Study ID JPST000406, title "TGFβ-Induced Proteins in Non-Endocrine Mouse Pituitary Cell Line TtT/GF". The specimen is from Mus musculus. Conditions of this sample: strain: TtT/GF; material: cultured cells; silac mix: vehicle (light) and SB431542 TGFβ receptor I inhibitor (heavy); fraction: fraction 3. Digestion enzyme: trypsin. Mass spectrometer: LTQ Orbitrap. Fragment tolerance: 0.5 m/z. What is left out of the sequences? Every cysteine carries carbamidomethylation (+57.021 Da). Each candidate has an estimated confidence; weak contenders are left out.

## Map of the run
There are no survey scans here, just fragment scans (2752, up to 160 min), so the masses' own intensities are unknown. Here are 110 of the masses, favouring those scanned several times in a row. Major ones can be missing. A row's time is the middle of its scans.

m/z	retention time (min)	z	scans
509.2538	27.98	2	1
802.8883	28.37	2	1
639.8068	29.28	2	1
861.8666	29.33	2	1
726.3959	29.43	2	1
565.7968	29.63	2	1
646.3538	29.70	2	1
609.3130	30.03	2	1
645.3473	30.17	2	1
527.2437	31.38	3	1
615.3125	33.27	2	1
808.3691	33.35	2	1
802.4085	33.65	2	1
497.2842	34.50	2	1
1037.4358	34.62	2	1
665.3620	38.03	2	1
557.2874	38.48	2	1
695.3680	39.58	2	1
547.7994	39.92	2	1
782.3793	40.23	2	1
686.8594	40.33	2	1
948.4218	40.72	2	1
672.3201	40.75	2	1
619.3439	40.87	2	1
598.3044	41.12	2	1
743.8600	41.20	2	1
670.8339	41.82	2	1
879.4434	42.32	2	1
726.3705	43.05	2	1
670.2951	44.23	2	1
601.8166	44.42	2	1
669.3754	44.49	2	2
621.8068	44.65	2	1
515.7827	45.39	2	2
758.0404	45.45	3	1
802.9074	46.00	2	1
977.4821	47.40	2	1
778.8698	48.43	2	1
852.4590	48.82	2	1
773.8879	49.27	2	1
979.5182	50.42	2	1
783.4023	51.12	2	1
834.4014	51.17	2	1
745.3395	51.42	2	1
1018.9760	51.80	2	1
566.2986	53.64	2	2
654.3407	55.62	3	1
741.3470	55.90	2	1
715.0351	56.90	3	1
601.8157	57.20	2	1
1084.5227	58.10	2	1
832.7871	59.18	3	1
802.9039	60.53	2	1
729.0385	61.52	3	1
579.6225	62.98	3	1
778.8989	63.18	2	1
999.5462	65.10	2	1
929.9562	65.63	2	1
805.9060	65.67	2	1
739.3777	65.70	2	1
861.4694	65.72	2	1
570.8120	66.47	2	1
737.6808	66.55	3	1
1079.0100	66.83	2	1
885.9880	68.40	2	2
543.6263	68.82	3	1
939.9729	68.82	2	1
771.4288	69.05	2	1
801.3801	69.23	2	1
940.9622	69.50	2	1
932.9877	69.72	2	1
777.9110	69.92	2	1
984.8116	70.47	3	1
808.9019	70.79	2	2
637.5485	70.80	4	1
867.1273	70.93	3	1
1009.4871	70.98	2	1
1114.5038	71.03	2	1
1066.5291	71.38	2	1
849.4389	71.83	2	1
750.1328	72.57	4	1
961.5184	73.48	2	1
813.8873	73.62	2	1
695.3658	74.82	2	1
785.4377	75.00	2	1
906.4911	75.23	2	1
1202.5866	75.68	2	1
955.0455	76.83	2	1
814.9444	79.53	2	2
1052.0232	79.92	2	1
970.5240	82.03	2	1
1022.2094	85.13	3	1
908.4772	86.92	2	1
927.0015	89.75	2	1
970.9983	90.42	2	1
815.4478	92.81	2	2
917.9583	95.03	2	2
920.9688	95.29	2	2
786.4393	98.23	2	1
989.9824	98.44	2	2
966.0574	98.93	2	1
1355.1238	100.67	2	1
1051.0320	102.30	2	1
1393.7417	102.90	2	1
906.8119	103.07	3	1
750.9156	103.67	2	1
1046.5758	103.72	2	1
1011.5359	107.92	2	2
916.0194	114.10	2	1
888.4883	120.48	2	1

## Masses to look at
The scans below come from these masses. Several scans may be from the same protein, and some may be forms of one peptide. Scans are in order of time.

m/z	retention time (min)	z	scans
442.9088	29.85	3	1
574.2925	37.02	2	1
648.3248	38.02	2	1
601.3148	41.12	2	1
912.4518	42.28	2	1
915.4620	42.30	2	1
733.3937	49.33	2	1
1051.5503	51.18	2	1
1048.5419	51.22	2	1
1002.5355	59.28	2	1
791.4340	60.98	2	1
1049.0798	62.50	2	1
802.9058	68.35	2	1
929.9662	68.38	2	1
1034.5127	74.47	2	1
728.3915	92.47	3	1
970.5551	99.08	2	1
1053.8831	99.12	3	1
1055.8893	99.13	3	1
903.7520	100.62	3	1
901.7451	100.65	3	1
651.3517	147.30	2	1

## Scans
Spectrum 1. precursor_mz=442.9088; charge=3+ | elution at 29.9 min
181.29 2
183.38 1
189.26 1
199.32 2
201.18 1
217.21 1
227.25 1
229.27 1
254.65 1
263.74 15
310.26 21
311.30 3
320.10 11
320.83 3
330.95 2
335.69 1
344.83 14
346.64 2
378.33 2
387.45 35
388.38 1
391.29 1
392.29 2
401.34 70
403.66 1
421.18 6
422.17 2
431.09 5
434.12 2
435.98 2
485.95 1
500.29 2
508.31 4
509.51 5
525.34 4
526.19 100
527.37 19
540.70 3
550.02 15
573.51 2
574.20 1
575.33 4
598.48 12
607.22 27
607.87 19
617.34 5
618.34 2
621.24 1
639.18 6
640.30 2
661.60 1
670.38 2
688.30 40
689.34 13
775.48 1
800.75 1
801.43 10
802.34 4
Explained peaks: 310.26: y2 +ER[Label:13C(6)], 526.19: y4 +SE, 263.74: y4 2+, 639.18: y5 +I, 320.10: y5 2+, 550.02: y9 2+, 607.22: y10 2+ +D, 617.34: b5, 688.30: b6 +A, 344.83: b6 2+, 801.43: b7 +I, 401.34: b7 2+, 509.51: b9 2+ +SE, 421.18: y3-H2O, 346.64: y6-H2O 2+, 598.48: y10-H2O 2+, 392.29: b7-H2O 2+, 422.17: y3-H2O iso1, 527.37: y4 iso1, 618.34: b5 iso1, 640.30: y5 iso1, 689.34: b6 iso1, 802.34: b7 iso1
Best match: IDR[Label:13C(6)]PEAISEER[Label:13C(6)] - confident
Protein: Small COPII coat GTPase SAR1B (Sar1b, Q9CQC9)

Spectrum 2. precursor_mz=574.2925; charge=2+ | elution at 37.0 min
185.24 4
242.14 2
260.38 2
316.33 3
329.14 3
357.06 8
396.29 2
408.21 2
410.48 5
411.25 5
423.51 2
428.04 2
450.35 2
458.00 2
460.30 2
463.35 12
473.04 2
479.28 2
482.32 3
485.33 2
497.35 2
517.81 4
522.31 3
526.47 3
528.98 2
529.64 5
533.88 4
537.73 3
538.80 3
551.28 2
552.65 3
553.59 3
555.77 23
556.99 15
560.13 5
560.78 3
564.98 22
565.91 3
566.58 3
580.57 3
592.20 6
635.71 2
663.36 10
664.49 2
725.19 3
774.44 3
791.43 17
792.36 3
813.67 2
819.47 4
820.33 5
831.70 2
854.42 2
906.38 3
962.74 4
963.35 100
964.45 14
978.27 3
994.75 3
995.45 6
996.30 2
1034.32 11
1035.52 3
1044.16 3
Explained peaks: 316.33: y2 +YK[Label:13C(6)], 463.35: y3 +F, 592.20: y4 +E, 663.36: y5 +A, 791.43: y6 +Q, 906.38: y7 +D, 963.35: y8 +G, 1034.32: y9 +A, 185.24: b2 +LA, 242.14: b3 +G, 357.06: b4 +D, 485.33: b5 +Q, 995.45: b9, 774.44: y6-NH3, 329.14: a4, 564.98: p-H2O 2+, 664.49: y5 iso1, 792.36: y6 iso1, 964.45: y8 iso1, 996.30: b9 iso1, 1035.52: y9 iso1
Best match: LAGDQAEFYK[Label:13C(6)] - confident
Protein: Mitochondrial inner membrane protein OXA1L (Oxa1l, Q8BGA9)

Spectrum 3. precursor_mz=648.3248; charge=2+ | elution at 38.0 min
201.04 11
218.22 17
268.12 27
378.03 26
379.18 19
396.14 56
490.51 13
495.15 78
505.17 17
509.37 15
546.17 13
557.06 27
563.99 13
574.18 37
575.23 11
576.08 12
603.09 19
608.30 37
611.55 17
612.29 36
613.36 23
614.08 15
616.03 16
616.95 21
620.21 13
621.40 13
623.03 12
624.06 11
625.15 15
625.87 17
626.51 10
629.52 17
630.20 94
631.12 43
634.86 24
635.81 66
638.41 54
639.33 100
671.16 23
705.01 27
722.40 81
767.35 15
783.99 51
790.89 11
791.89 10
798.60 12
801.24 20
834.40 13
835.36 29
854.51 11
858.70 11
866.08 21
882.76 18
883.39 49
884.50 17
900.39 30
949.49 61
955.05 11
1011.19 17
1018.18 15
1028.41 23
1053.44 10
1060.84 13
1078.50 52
Explained peaks: 268.12: y2 +DK[Label:13C(6)], 396.14: y3 +Q, 495.15: y4 +V, 608.30: y5 +L, 722.40: y6 +N, 835.36: y7 +L, 949.49: y8 +N, 1078.50: y9 +E, 574.18: b5, 801.24: b7 +NL, 900.39: b8 +V, 1028.41: b9 +Q, 557.06: b5-NH3, 671.16: b6-NH3, 546.17: a5, 639.33: p-H2O 2+, 575.23: b5 iso1
Best match: GCENLNLVQDK[Label:13C(6)] - confident
Protein: FMR1-interacting protein NUFIP2 (Nufip2, Q5F2E7)

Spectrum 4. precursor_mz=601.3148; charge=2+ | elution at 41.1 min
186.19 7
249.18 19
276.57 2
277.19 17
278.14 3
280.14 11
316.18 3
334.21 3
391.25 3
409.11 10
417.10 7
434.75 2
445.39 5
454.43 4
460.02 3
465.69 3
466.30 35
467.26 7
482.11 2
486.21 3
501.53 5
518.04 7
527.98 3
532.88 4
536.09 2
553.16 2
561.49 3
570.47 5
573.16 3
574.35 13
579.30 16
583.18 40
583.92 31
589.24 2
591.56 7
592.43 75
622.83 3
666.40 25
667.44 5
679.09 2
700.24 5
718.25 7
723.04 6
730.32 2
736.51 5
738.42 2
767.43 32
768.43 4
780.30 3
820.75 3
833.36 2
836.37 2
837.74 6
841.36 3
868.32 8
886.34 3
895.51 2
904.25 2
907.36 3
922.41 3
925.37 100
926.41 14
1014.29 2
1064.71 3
Explained peaks: 280.14: y2 +VR[Label:13C(6)], 409.11: y3 +E, 466.30: y4 +G, 579.30: y5 +L, 666.40: y6 +S, 767.43: y7 +T, 868.32: y8 +T, 925.37: y9 +G, 277.19: b2 +FE, 334.21: b3 +G, 536.09: b5 +TT, 922.41: b9, 391.25: y3-H2O, 907.36: y9-H2O, 316.18: b3-H2O, 417.10: b4-H2O, 718.25: b7-H2O, 249.18: a2, 592.43: p-H2O 2+, 467.26: y4 iso1, 667.44: y6 iso1, 768.43: y7 iso1, 926.41: y9 iso1
Best match: FEGTTSLGEVR[Label:13C(6)] - confident
Protein: Vacuolar protein sorting-associated protein 26B (Vps26b, Q8C0E2)

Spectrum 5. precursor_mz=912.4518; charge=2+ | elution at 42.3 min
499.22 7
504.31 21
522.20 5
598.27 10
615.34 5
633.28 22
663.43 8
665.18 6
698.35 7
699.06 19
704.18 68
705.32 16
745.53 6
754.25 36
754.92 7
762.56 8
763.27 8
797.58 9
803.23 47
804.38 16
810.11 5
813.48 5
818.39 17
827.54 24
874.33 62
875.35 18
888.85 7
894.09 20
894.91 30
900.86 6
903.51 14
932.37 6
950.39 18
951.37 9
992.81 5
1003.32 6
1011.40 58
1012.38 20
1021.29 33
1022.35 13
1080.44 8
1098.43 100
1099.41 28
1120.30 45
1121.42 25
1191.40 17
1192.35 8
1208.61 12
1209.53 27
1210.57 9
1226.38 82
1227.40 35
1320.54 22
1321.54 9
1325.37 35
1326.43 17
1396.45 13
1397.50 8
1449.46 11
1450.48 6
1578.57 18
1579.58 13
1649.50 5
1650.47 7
Explained peaks: 504.31: y4, 633.28: y5 +E, 704.18: y6 +A, 803.23: y7 +V, 874.33: y8 +A, 1011.40: y9 +H, 1098.43: y10 +S, 1226.38: y11 +Q, 1325.37: y12 +V, 663.43: y12 2+, 1396.45: y13 +A, 699.06: y13 2+, 763.27: y14 2+ +Q, 827.54: y15 2+ +E, 499.22: b5, 598.27: b6 +V, 813.48: b8 +QS, 950.39: b9 +H, 1021.29: b10 +A, 1191.40: b12 +VA, 1320.54: b13 +E, 1449.46: b14 +E, 1578.57: b15 +E, 1080.44: y10-H2O, 818.39: y15-H2O 2+, 932.37: b9-H2O, 1003.32: b10-H2O, 698.35: a7, 903.51: p-H2O 2+, 705.32: y6 iso1, 804.38: y7 iso1, 875.35: y8 iso1, 951.37: b9 iso1, 1012.38: y9 iso1, 1022.35: b10 iso1, 1099.41: y10 iso1, 1192.35: b12 iso1, 1227.40: y11 iso1, 1321.54: b13 iso1, 1326.43: y12 iso1, 1397.50: y13 iso1, 1450.48: b14 iso1, 1579.58: b15 iso1
Best match: GIEQAVQSHAVAEEEAR - confident
Protein: MICOS complex subunit Mic60 (Immt, Q8CAQ8)

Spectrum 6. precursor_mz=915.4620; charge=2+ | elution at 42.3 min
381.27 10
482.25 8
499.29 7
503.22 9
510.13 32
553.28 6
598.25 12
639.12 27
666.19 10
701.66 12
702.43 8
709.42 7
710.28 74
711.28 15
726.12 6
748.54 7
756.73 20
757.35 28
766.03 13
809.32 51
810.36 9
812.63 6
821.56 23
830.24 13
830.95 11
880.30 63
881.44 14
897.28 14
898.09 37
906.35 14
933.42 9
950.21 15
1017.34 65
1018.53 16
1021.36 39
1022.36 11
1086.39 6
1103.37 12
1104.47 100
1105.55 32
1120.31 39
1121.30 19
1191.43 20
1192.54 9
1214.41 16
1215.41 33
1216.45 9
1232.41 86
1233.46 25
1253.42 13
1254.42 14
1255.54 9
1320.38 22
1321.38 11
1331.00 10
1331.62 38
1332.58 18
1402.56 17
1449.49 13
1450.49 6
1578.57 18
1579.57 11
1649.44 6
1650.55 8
Against scan 5, the neutral mass is about 6.02 Da heavier. The peaks in common include scan 5's b5, b6, b9, b10, b12, b13, b14 and b15. Shifted by that mass: that scan's y4 to 510.13, y5 to 639.12, y6 to 710.28, y7 to 809.32, y8 to 880.30.
Explained peaks: 510.13: y4, 639.12: y5 +E, 710.28: y6 +A, 809.32: y7 +V, 880.30: y8 +A, 1017.34: y9 +H, 1104.47: y10 +S, 1232.41: y11 +Q, 1331.62: y12 +V, 666.19: y12 2+, 1402.56: y13 +A, 701.66: y13 2+, 766.03: y14 2+ +Q, 830.24: y15 2+ +E, 499.29: b5, 598.25: b6 +V, 726.12: b7 +Q, 950.21: b9 +SH, 1021.36: b10 +A, 1120.31: b11 +V, 1191.43: b12 +A, 1320.38: b13 +E, 1449.49: b14 +E, 1578.57: b15 +E, 1086.39: y10-H2O, 1214.41: y11-H2O, 1215.41: y11-NH3, 1103.37: b11-NH3, 906.35: p-H2O 2+, 711.28: y6 iso1, 810.36: y7 iso1, 881.44: y8 iso1, 1018.53: y9 iso1, 1022.36: b10 iso1, 1105.55: y10 iso1, 1121.30: b11 iso1, 1192.54: b12 iso1, 1216.45: y11-NH3 iso1, 1233.46: y11 iso1, 1321.38: b13 iso1, 1332.58: y12 iso1, 1450.49: b14 iso1, 1579.57: b15 iso1
Best match: GIEQAVQSHAVAEEEAR[Label:13C(6)] - confident
Protein: MICOS complex subunit Mic60 (Immt, Q8CAQ8)

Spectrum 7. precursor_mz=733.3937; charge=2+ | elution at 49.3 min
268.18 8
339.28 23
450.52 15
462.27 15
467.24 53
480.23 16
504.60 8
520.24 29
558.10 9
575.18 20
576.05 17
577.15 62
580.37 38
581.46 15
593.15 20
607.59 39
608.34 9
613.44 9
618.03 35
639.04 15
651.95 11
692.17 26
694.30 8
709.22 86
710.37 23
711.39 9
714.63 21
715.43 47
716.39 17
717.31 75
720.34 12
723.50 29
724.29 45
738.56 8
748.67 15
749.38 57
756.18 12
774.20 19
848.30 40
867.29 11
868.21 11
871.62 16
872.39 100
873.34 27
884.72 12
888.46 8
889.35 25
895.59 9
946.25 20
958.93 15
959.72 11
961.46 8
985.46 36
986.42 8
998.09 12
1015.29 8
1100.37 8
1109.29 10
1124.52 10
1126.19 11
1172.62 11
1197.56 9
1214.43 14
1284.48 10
Explained peaks: 520.24: y4, 577.15: y5 +G, 692.17: y6 +D, 749.38: y7 +G, 848.30: y8 +V, 961.46: y9 +L, 1124.52: y10 +Y, 618.03: b5, 717.31: b6 +V, 774.20: b7 +G, 889.35: b8 +D, 946.25: b9 +G, 756.18: b7-H2O, 724.29: p-H2O 2+
Best match: IVEYLVGDGPQNR[Label:13C(6)] - confident
Protein: Endoplasmic reticulum junction formation protein lunapark (Lnpk, Q7TQ95)

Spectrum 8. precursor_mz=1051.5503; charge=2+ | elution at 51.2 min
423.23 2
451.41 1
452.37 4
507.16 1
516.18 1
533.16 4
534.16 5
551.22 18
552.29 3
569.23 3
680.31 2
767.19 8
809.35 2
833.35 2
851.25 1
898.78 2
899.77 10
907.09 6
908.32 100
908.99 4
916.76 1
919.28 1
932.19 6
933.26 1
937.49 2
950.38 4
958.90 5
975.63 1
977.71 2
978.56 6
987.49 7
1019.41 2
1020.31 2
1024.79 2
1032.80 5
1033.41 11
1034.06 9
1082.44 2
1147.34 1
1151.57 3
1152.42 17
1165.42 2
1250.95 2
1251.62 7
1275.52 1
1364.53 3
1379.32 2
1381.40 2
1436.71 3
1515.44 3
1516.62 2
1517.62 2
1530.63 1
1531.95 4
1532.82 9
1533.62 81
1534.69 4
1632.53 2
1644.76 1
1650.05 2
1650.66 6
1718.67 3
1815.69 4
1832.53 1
Explained peaks: 452.37: y4, 680.31: y6 +LD, 809.35: y7 +E, 1152.42: y10 +SQQ, 1251.62: y11 +V, 1436.71: y13 +GQ, 1533.62: y14 +P, 767.19: y14 2+, 1718.67: y16 +GQ, 1815.69: y17 +P, 908.32: y17 2+, 958.90: y18 2+ +T, 987.49: y19 2+ +G, 569.23: b7, 851.25: b10 +PGQ, 950.38: b11 +V, 1165.42: b13 +SQ, 1650.66: b17, 978.56: y19-H2O 2+, 551.22: b7-H2O, 833.35: b10-H2O, 932.19: b11-H2O, 1020.31: b12-NH3, 1632.53: b17-H2O, 899.77: y17-H2O 2+ or y17-NH3 2+, 1534.69: y14 iso1
Best match: GAGTPGQPGQVSQQELDTVVK[Label:13C(6)] - confident
Protein: Protein ERGIC-53 (Lman1, Q9D0F3)

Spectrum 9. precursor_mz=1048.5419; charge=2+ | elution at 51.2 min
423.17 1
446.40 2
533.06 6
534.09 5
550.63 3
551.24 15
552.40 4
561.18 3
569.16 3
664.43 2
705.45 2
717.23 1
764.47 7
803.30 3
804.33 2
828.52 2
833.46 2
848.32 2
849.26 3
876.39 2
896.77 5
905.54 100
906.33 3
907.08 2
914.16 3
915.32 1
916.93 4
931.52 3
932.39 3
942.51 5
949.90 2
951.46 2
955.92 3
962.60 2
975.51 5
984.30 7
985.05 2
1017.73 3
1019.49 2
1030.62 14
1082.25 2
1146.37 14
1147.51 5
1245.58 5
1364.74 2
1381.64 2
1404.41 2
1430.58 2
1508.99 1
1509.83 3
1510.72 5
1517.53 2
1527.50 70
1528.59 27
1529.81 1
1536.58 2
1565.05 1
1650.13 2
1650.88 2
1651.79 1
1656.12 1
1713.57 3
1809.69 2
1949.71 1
Against scan 8, this peptide measures about 6.02 Da lighter. Shared peaks include scan 8's b7 and b17. Shifted by that mass: scan 8's y4 to 446.40, y7 to 803.30, y10 to 1146.37, y11 to 1245.58, y13 to 1430.58.
Explained peaks: 446.40: y4, 561.18: y5 +D, 803.30: y7 +EL, 931.52: y8 +Q, 1146.37: y10 +SQ, 1245.58: y11 +V, 1430.58: y13 +GQ, 1527.50: y14 +P, 764.47: y14 2+, 905.54: y17 2+ +PGQ, 955.92: y18 2+ +T, 984.30: y19 2+ +G, 569.16: b7, 1650.88: b17, 1509.83: y14-H2O, 1510.72: y14-NH3, 551.24: b7-H2O, 932.39: b11-H2O, 552.40: b7-H2O iso1, 804.33: y7 iso1, 1528.59: y14 iso1, 1651.79: b17 iso1
Best match: GAGTPGQPGQVSQQELDTVVK - confident
Protein: Protein ERGIC-53 (Lman1, Q9D0F3)

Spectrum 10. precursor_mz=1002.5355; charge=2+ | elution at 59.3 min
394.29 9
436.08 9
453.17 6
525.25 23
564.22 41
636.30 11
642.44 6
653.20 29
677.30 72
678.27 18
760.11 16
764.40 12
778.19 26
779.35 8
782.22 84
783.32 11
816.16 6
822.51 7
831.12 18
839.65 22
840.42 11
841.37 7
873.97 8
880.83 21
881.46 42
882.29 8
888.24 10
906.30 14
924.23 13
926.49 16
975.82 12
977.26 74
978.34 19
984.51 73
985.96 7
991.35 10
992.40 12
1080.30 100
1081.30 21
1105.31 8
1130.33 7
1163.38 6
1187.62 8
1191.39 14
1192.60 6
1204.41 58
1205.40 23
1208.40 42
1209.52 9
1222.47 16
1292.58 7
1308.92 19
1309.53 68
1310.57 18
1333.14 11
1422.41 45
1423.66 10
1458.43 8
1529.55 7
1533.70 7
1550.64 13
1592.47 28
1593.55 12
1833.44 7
Explained peaks: 394.29: y3 +QLK[Label:13C(6)], 525.25: y4 +M, 653.20: y5 +Q, 782.22: y6 +E, 881.46: y7 +V, 1080.30: y9 +AQ, 1208.40: y10 +Q, 1309.53: y11 +T, 1422.41: y12 +L, 1550.64: y13 +Q, 839.65: y14 2+ +Q, 924.23: b8, 1222.47: b11 +AQV, 636.30: y5-NH3, 991.35: y8-H2O, 992.40: y8-NH3, 1191.39: y10-NH3, 1292.58: y11-NH3, 1533.70: y13-NH3, 436.08: b4-H2O, 564.22: b5-H2O, 677.30: b6-H2O, 778.19: b7-H2O, 906.30: b8-H2O, 977.26: b9-H2O, 1105.31: b10-H2O, 1204.41: b11-H2O, 1592.47: b14-H2O, 783.32: y6 iso1, 882.29: y7 iso1, 1081.30: y9 iso1, 1209.52: y10 iso1, 1310.57: y11 iso1
Best match: EPVQQLTQAQVEQMQLK[Label:13C(6)] - confident
Protein: Spermidine synthase (Srm, Q64674)

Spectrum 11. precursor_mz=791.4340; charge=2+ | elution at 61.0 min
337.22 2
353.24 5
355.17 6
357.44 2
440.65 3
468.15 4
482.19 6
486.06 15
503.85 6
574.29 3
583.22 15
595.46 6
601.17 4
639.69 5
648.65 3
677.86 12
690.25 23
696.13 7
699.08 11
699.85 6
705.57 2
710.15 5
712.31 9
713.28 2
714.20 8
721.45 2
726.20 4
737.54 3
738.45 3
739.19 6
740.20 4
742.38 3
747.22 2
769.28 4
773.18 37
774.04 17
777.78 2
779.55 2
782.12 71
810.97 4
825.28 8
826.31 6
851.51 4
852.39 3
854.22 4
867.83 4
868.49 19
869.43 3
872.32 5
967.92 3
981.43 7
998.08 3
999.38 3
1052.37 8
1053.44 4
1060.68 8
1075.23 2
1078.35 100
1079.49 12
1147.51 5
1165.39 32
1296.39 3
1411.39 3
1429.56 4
Explained peaks: 353.24: y3 +TVK[Label:13C(6)], 482.19: y4 +E, 710.15: y6 +DL, 868.49: y8 +GT, 981.43: y9 +I, 1078.35: y10 +P, 1165.39: y11 +S, 699.08: y13 2+ +TM, 601.17: b6, 714.20: b7 +I, 872.32: b9 +GT, 1429.56: b14, 1147.51: y11-H2O, 690.25: y13-H2O 2+, 486.06: b5-H2O, 696.13: b7-H2O, 854.22: b9-H2O, 583.22: b6-H2O or y11 2+, 782.12: p-H2O 2+, 869.43: y8 iso1, 1079.49: y10 iso1
Best match: LATMSPIGTDLETVK[Label:13C(6)] - confident
Protein: Dystonin (Dst, Q91ZU6)

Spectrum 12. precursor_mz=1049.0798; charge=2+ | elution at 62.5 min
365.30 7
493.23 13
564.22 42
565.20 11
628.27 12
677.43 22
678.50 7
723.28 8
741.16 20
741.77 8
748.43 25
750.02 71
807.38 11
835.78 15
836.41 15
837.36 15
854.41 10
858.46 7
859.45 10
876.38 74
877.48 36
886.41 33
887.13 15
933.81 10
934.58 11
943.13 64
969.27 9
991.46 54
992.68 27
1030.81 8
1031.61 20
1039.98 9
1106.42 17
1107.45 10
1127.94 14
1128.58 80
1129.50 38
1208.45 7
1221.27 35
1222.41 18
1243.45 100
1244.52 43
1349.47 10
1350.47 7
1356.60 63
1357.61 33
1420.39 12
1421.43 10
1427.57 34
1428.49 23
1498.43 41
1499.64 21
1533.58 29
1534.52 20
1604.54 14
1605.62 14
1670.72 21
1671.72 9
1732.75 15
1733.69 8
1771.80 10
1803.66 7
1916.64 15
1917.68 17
Explained peaks: 365.30: y3 +AIR[Label:13C(6)], 493.23: y4 +Q, 564.22: y5 +A, 677.43: y6 +L, 748.43: y7 +A, 876.38: y8 +Q, 991.46: y9 +D, 1128.58: y10 +H, 1243.45: y11 +D, 1356.60: y12 +L, 1427.57: y13 +A, 1498.43: y14 +A, 750.02: y14 2+, 807.38: y15 2+ +D, 1670.72: y16 +G, 835.78: y16 2+, 1771.80: y17 +T, 886.41: y17 2+, 943.13: y18 2+ +I, 741.16: b8, 854.41: b9 +L, 969.27: b10 +D, 1106.42: b11 +H, 1221.27: b12 +D, 1349.47: b13 +Q, 1420.39: b14 +A, 1533.58: b15 +L, 1604.54: b16 +A, 1732.75: b17 +Q, 1803.66: b18 +A, 1916.64: b19 +I, 858.46: y8-H2O, 859.45: y8-NH3, 933.81: y18-H2O 2+, 723.28: b8-H2O, 836.41: b9-H2O, 1039.98: p-H2O 2+, 565.20: y5 iso1, 678.50: y6 iso1, 877.48: y8 iso1, 1107.45: b11 iso1, 1129.50: y10 iso1, 1222.41: b12 iso1, 1244.52: y11 iso1, 1350.47: b13 iso1, 1357.61: y12 iso1, 1421.43: b14 iso1, 1428.49: y13 iso1, 1534.52: b15 iso1, 1605.62: b16 iso1, 1671.72: y16 iso1, 1733.69: b17 iso1, 1917.68: b19 iso1
Best match: IVITGDAALDHDQALAQAIR[Label:13C(6)] - confident
Protein: Band 4.1-like protein 2 (Epb41l2, O70318)

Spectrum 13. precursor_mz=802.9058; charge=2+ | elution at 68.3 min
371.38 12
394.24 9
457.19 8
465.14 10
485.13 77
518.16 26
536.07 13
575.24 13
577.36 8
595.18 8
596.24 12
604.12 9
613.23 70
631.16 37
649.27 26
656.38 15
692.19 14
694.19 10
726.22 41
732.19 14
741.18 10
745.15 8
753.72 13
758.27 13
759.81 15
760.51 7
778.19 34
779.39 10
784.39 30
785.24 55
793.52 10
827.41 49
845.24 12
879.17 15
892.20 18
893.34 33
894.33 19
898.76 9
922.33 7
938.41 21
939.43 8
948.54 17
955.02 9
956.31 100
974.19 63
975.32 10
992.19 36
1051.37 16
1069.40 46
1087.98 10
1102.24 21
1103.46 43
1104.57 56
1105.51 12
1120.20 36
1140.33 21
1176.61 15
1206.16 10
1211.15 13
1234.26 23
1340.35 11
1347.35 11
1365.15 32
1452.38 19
Explained peaks: 485.13: y4, 613.23: y5 +Q, 726.22: y6 +I, 827.41: y7 +T, 956.31: y8 +E, 1069.40: y9 +L, 1140.33: y10 +A, 1340.35: y12 +EA, 394.24: b3 +TYE, 465.14: b4 +A, 536.07: b5 +A, 649.27: b6 +L, 778.19: b7 +E, 879.17: b8 +T, 992.19: b9 +I, 1120.20: b10 +Q, 1234.26: b11 +N, 1452.38: b13 +MS, 595.18: y5-H2O, 938.41: y8-H2O, 1051.37: y9-H2O, 518.16: b5-H2O, 631.16: b6-H2O, 1102.24: b10-H2O, 1347.35: b12-H2O, 939.43: y8-H2O iso1
Best match: TYEAALETIQNMSK[Label:13C(6)] - confident
Protein: 26S proteasome non-ATPase regulatory subunit 11 (Psmd11, Q8BG32)

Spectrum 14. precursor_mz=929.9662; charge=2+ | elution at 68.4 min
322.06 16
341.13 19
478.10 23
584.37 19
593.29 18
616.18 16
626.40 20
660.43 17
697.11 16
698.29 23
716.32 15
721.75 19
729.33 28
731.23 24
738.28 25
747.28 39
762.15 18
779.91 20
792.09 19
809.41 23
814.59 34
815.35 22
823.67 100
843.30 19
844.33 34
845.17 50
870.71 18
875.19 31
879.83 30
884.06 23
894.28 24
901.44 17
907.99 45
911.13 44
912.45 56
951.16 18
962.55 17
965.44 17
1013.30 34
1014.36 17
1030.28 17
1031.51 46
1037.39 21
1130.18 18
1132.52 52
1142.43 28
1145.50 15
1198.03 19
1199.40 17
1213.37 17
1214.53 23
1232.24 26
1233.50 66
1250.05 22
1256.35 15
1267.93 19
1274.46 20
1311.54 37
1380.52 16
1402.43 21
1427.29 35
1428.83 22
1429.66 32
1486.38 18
Explained peaks: 341.13: y2 +CR[Label:13C(6)], 698.29: y5 +LED, 845.17: y6 +F, 1031.51: y8 +SV, 1132.52: y9 +T, 1233.50: y10 +T, 1429.66: y12 +PV, 823.67: y14 2+ +CG, 626.40: b6
Best match: VLCGPVTTSVFLEDCR[Label:13C(6)] - confident
Protein: Tubulin-specific chaperone C (Tbcc, Q8VCN9)

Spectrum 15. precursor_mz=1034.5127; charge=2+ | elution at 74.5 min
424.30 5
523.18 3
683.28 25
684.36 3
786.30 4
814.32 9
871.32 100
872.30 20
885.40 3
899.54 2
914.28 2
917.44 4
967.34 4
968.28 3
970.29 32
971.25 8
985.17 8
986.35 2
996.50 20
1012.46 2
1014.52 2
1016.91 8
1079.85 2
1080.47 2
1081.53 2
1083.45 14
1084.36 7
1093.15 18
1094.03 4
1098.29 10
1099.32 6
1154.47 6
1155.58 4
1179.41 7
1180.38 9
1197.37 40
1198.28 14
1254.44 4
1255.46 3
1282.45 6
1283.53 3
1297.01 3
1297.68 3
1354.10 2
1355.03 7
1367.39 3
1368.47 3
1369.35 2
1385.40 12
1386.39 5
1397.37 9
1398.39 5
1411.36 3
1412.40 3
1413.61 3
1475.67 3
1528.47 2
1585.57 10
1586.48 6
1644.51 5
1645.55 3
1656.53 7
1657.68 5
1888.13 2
Explained peaks: 424.30: y3 +NER[Label:13C(6)], 683.28: y5 +CV, 814.32: y6 +M, 871.32: y7 +G, 970.29: y8 +V, 1083.45: y9 +L, 1154.47: y10 +A, 1282.45: y11 +Q, 1397.37: y12 +D, 1585.57: y14 +GM, 1656.53: y15 +A, 885.40: y16 2+ +I, 786.30: b8, 914.28: b9 +Q, 985.17: b10 +A, 1098.29: b11 +L, 1197.37: b12 +V, 1254.44: b13 +G, 1385.40: b14 +M, 1644.51: b16 +CV, 967.34: b10-H2O, 1080.47: b11-H2O, 1179.41: b12-H2O, 1180.38: b12-NH3, 1367.39: b14-H2O, 684.36: y5 iso1, 872.30: y7 iso1, 971.25: y8 iso1, 986.35: b10 iso1, 1084.36: y9 iso1, 1099.32: b11 iso1, 1155.58: y10 iso1, 1198.28: b12 iso1, 1255.46: b13 iso1, 1283.53: y11 iso1, 1386.39: b14 iso1, 1398.39: y12 iso1, 1586.48: y14 iso1, 1645.55: b16 iso1, 1657.68: y15 iso1
Best match: GQLIAGMDQALVGMCVNER[Label:13C(6)] - confident
Protein: Peptidyl-prolyl cis-trans isomerase FKBP9 (Fkbp9, Q9Z247)

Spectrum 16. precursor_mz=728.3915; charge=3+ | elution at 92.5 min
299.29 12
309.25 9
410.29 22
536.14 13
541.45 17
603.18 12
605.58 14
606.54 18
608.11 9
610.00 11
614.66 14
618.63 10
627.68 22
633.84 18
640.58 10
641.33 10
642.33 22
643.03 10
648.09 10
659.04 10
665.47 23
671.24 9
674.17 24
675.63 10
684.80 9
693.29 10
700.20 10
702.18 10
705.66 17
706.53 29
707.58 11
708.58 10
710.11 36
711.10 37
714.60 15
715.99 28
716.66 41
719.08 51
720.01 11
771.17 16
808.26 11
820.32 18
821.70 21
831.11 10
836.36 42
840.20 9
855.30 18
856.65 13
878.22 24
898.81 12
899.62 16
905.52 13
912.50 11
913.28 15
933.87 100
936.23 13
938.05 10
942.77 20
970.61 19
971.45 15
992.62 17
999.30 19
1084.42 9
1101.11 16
Explained peaks: 309.25: y2 +QR[Label:13C(6)], 410.29: y3 +T, 541.45: y4 +M, 642.33: y5 +T, 899.62: y8 +GAE, 970.61: y9 +A, 299.29: b3 +IGQ, 836.36: b8, 643.03: b12 2+, 938.05: b18 2+
Best match: IGQPTLLLYVDAGAETMTQR[Label:13C(6)] - confident
Protein: Adenylate kinase isoenzyme 1 (Ak1, Q9R0Y5)

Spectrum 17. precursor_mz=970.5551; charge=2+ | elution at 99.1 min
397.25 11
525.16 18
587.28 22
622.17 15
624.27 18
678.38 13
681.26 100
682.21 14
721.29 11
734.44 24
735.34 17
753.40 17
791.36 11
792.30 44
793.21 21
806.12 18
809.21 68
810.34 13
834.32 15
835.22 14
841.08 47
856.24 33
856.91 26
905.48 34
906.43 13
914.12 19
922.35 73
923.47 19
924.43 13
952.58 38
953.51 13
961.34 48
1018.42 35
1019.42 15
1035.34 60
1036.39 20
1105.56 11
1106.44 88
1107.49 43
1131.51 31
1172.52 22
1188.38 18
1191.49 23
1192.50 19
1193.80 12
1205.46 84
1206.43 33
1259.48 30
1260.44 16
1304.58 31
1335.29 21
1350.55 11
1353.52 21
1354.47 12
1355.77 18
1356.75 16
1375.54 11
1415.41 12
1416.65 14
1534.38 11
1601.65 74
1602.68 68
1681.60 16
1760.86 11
Explained peaks: 525.16: y4, 624.27: y5 +V, 681.26: y6 +G, 809.21: y7 +Q, 922.35: y8 +L, 1035.34: y9 +L, 1106.44: y10 +A, 1205.46: y11 +V, 1304.58: y12 +V, 1375.54: y13 +A, 1601.65: y15 +PE, 914.12: y17 2+ +PQ, 834.32: b8, 905.48: b9 +A, 1018.42: b10 +L, 1131.51: b11 +L, 1259.48: b12 +Q, 961.34: p-H2O 2+, 682.21: y6 iso1, 810.34: y7 iso1, 906.43: b9 iso1, 923.47: y8 iso1, 1019.42: b10 iso1, 1036.39: y9 iso1, 1107.49: y10 iso1, 1206.43: y11 iso1, 1260.44: b12 iso1, 1602.68: y15 iso1
Best match: LPQPEAVVALLQGVQTDR[Label:13C(6)] - confident
Protein: Protein scribble homolog (Scrib, Q80U72)

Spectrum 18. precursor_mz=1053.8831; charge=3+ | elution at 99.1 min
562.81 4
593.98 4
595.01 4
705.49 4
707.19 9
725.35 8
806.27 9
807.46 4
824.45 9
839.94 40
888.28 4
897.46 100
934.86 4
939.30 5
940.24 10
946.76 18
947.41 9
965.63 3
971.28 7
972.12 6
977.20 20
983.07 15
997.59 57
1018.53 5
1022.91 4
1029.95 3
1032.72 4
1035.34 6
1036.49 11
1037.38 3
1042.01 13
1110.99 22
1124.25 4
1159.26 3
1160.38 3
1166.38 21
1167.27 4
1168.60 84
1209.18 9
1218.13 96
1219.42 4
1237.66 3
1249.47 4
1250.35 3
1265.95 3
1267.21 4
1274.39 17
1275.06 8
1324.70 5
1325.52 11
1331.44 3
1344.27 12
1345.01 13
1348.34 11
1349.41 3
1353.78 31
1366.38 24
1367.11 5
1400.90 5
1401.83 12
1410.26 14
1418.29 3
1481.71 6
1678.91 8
Explained peaks: 940.24: y8, 1124.25: y10 +LA, 562.81: y10 2+, 839.94: y16 2+, 897.46: y17 2+ +D, 946.76: y18 2+ +V, 997.59: y19 2+ +T, 1110.99: y21 2+ +NL, 1168.60: y22 2+ +D, 1218.13: y23 2+ +V, 1274.39: y24 2+ +L, 1325.52: y25 2+ +T, 1353.78: y26 2+ +G, 1410.26: y27 2+ +L, 983.07: y28 3+ +Q, 725.35: b7, 824.45: b8 +V, 939.30: b9 +D, 1166.38: b11 +NL, 1366.38: b13 +TV, 1481.71: b14 +D, 1018.53: b20 2+, 888.28: y17-H2O 2+, 1209.18: y23-H2O 2+, 707.19: b7-H2O, 1035.34: b10-H2O, 1036.49: b10-NH3, 1249.47: b12-H2O, 806.27: b8-H2O or y23-H2O 3+, 1345.01: y26-NH3 2+ or y26-H2O 2+, 1037.38: b10-NH3 iso1, 1167.27: b11 iso1, 1250.35: b12-H2O iso1
Best match: VIQLGTLVDNLTVDPATGDILAGCHPNPMK - confident
Protein: Serum paraoxonase/lactonase 3 (Pon3, Q62087)

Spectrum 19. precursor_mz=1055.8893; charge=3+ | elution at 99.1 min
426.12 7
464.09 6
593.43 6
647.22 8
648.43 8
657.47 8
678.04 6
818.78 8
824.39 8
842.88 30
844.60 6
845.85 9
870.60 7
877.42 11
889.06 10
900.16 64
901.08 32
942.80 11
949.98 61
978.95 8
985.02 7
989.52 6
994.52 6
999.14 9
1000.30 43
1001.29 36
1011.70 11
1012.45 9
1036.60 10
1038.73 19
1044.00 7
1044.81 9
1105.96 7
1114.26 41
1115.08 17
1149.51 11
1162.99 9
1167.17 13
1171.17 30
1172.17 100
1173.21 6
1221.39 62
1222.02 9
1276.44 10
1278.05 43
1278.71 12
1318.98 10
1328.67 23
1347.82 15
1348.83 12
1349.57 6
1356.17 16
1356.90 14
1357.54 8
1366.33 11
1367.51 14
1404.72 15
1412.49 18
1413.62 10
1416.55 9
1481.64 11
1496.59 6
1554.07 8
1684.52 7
Against scan 18, this peptide measures about 6.02 Da heavier. The peaks in common include that scan's b8 and b14. Shifted by that mass, divided by the ion's charge: scan 18's y16 2+ to 842.88, y17 2+ to 900.16, y18 2+ to 949.98, y19 2+ to 1000.30, y21 2+ to 1114.26.
Explained peaks: 842.88: y16 2+, 900.16: y17 2+ +D, 949.98: y18 2+ +V, 1000.30: y19 2+ +T, 1114.26: y21 2+ +NL, 1171.17: y22 2+ +D, 1221.39: y23 2+ +V, 1278.05: y24 2+ +L, 1356.90: y26 2+ +GT, 942.80: y27 3+ +L, 824.39: b8, 1481.64: b14, 1347.82: y26-H2O 2+, 1036.60: b10-NH3, 1149.51: b11-NH3, 1278.71: b25-H2O 2+
Best match: VIQLGTLVDNLTVDPATGDILAGCHPNPMK[Label:13C(6)] - fairly confident
Protein: Serum paraoxonase/lactonase 3 (Pon3, Q62087)

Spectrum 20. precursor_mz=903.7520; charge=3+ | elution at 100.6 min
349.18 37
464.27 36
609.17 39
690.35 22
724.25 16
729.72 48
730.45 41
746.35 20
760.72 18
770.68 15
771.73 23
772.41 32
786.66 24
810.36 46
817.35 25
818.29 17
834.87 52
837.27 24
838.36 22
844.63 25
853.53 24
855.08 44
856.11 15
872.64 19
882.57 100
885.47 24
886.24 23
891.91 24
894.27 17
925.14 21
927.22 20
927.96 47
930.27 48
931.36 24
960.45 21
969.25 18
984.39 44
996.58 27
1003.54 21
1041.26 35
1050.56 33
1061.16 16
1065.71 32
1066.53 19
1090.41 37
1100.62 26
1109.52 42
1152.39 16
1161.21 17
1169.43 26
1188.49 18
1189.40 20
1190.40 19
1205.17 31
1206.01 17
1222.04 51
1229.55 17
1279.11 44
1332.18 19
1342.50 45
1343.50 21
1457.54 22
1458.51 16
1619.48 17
Explained peaks: 609.17: y5, 772.41: y6 +Y, 930.27: y8 +SA, 1090.41: y9 +C, 1189.40: y10 +V, 770.68: y13 2+ +YGM, 834.87: y15 2+ +GA, 927.96: y17 2+ +GE, 984.39: y18 2+ +I, 1065.71: y19 2+ +Y, 1109.52: y20 2+ +S, 855.08: b7, 1041.26: b9 +GE, 1169.43: b11 +GA, 760.72: b14 2+ +YGM, 1619.48: b15 +V, 810.36: b15 2+, 969.25: b18 2+ +CSA, 1050.56: b19 2+ +Y, 1222.04: b22 2+ +DNL, 1279.11: b23 2+ +N, 724.25: b6-H2O, 837.27: b7-H2O, 894.27: b8-H2O, 1152.39: b11-NH3, 960.45: b18-H2O 2+, 856.11: b7 iso1, 931.36: y8 iso1, 1190.40: y10 iso1
Best match: YTNLSYIGEGAYGMVCSAYDNLNK[Label:13C(6)] - confident
Protein: Mitogen-activated protein kinase 1 (Mapk1, P63085)

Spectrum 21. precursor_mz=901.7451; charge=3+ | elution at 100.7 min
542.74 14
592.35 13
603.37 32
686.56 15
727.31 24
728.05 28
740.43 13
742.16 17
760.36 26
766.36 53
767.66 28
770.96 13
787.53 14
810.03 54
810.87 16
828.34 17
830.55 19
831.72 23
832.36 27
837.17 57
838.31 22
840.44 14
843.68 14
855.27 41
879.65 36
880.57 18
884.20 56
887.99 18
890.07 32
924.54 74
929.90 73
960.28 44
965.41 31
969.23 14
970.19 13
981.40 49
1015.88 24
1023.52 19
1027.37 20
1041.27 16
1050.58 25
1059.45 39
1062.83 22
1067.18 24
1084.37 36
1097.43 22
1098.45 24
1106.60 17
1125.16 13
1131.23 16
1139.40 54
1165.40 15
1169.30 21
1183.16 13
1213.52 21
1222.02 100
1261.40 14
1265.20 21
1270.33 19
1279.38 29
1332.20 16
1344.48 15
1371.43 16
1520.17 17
Relative to scan 20, this peptide measures about 6.02 Da lighter. The peaks in common include that scan's b7, b9, b11, b15 2+, b18 2+, b22 2+ and b23 2+. Shifted by that mass, divided by the ion's charge: scan 20's y5 to 603.37, y6 to 766.36, y8 to 924.54, y9 to 1084.37, y13 2+ to 767.66.
Explained peaks: 603.37: y5, 766.36: y6 +Y, 837.17: y7 +A, 924.54: y8 +S, 1084.37: y9 +C, 542.74: y9 2+, 592.35: y10 2+ +V, 1371.43: y12 +GM, 767.66: y13 2+ +Y, 832.36: y15 2+ +GA, 981.40: y18 2+ +IGE, 1062.83: y19 2+ +Y, 1106.60: y20 2+ +S, 742.16: b6, 855.27: b7 +I, 1041.27: b9 +GE, 1098.45: b10 +G, 1169.30: b11 +A, 810.03: b15 2+, 890.07: b16 2+ +C, 969.23: b18 2+ +SA, 1222.02: b22 2+, 1279.38: b23 2+ +N, 1023.52: b9-H2O, 960.28: b18-H2O 2+, 686.56: y12 2+ or b13-H2O 2+, 1165.40: b21 2+ or y10-H2O, 838.31: y7 iso1
Best match: YTNLSYIGEGAYGMVCSAYDNLNK - confident
Protein: Mitogen-activated protein kinase 1 (Mapk1, P63085)

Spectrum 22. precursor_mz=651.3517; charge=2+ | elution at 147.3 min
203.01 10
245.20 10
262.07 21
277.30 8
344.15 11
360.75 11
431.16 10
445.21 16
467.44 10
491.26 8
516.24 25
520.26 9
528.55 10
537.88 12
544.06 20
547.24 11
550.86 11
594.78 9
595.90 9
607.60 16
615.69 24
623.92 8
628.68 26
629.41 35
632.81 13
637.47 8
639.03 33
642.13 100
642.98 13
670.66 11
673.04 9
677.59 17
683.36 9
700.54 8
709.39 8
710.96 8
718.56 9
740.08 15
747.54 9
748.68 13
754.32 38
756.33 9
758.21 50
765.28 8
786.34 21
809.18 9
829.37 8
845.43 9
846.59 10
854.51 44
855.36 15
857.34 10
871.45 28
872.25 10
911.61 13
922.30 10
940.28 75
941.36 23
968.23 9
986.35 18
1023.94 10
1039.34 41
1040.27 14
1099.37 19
Explained peaks: 344.15: y2 +YR[Label:13C(6)], 445.21: y3 +T, 516.24: y4 +A, 629.41: y5 +I, 758.21: y6 +E, 871.45: y7 +I, 986.35: y8 +D, 1099.37: y9 +L, 203.01: b2 +MA, 431.16: b4 +LD, 544.06: b5 +I, 786.34: b7 +EI, 857.34: b8 +A, 940.28: b9-H2O, 642.13: p-H2O 2+, 872.25: y7 iso1, 941.36: b9-H2O iso1
Best match: MALDIEIATYR[Label:13C(6)] - confident
Protein: Vimentin (Vim, P20152) (or a close relative)

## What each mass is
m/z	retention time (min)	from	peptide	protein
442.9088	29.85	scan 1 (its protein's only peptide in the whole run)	IDR[Label:13C(6)]PEAISEER[Label:13C(6)]	Sar1b (rests on one peptide)
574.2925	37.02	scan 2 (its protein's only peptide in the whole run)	LAGDQAEFYK[Label:13C(6)]	Oxa1l (rests on one peptide)
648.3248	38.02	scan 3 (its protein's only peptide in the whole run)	GCENLNLVQDK[Label:13C(6)]	Nufip2 (rests on one peptide)
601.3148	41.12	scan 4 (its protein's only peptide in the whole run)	FEGTTSLGEVR[Label:13C(6)]	Vps26b (rests on one peptide)
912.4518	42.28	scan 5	GIEQAVQSHAVAEEEAR	Immt
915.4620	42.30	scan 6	GIEQAVQSHAVAEEEAR[Label:13C(6)]	Immt
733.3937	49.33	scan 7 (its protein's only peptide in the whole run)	IVEYLVGDGPQNR[Label:13C(6)]	Lnpk (rests on one peptide)
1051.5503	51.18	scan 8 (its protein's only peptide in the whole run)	GAGTPGQPGQVSQQELDTVVK[Label:13C(6)]	Lman1 (rests on one peptide)
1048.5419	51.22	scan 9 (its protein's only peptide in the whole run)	GAGTPGQPGQVSQQELDTVVK	Lman1 (rests on one peptide)
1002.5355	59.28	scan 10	EPVQQLTQAQVEQMQLK[Label:13C(6)]	Srm
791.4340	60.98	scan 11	LATMSPIGTDLETVK[Label:13C(6)]	Dst
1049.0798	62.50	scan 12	IVITGDAALDHDQALAQAIR[Label:13C(6)]	Epb41l2
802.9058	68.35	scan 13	TYEAALETIQNMSK[Label:13C(6)]	Psmd11
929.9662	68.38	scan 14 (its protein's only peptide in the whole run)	VLCGPVTTSVFLEDCR[Label:13C(6)]	Tbcc (rests on one peptide)
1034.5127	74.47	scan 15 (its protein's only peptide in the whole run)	GQLIAGMDQALVGMCVNER[Label:13C(6)]	Fkbp9 (rests on one peptide)
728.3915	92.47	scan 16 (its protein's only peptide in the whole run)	IGQPTLLLYVDAGAETMTQR[Label:13C(6)]	Ak1 (rests on one peptide)
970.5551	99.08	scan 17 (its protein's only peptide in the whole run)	LPQPEAVVALLQGVQTDR[Label:13C(6)]	Scrib (rests on one peptide)
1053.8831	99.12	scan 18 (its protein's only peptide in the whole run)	VIQLGTLVDNLTVDPATGDILAGCHPNPMK	Pon3 (rests on one peptide)
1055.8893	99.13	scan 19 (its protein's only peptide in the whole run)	VIQLGTLVDNLTVDPATGDILAGCHPNPMK[Label:13C(6)]	Pon3 (rests on one peptide)
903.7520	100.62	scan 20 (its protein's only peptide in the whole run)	YTNLSYIGEGAYGMVCSAYDNLNK[Label:13C(6)]	Mapk1 (rests on one peptide)
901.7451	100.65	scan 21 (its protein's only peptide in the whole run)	YTNLSYIGEGAYGMVCSAYDNLNK	Mapk1 (rests on one peptide)
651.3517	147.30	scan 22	MALDIEIATYR[Label:13C(6)]	Vim (or a close relative)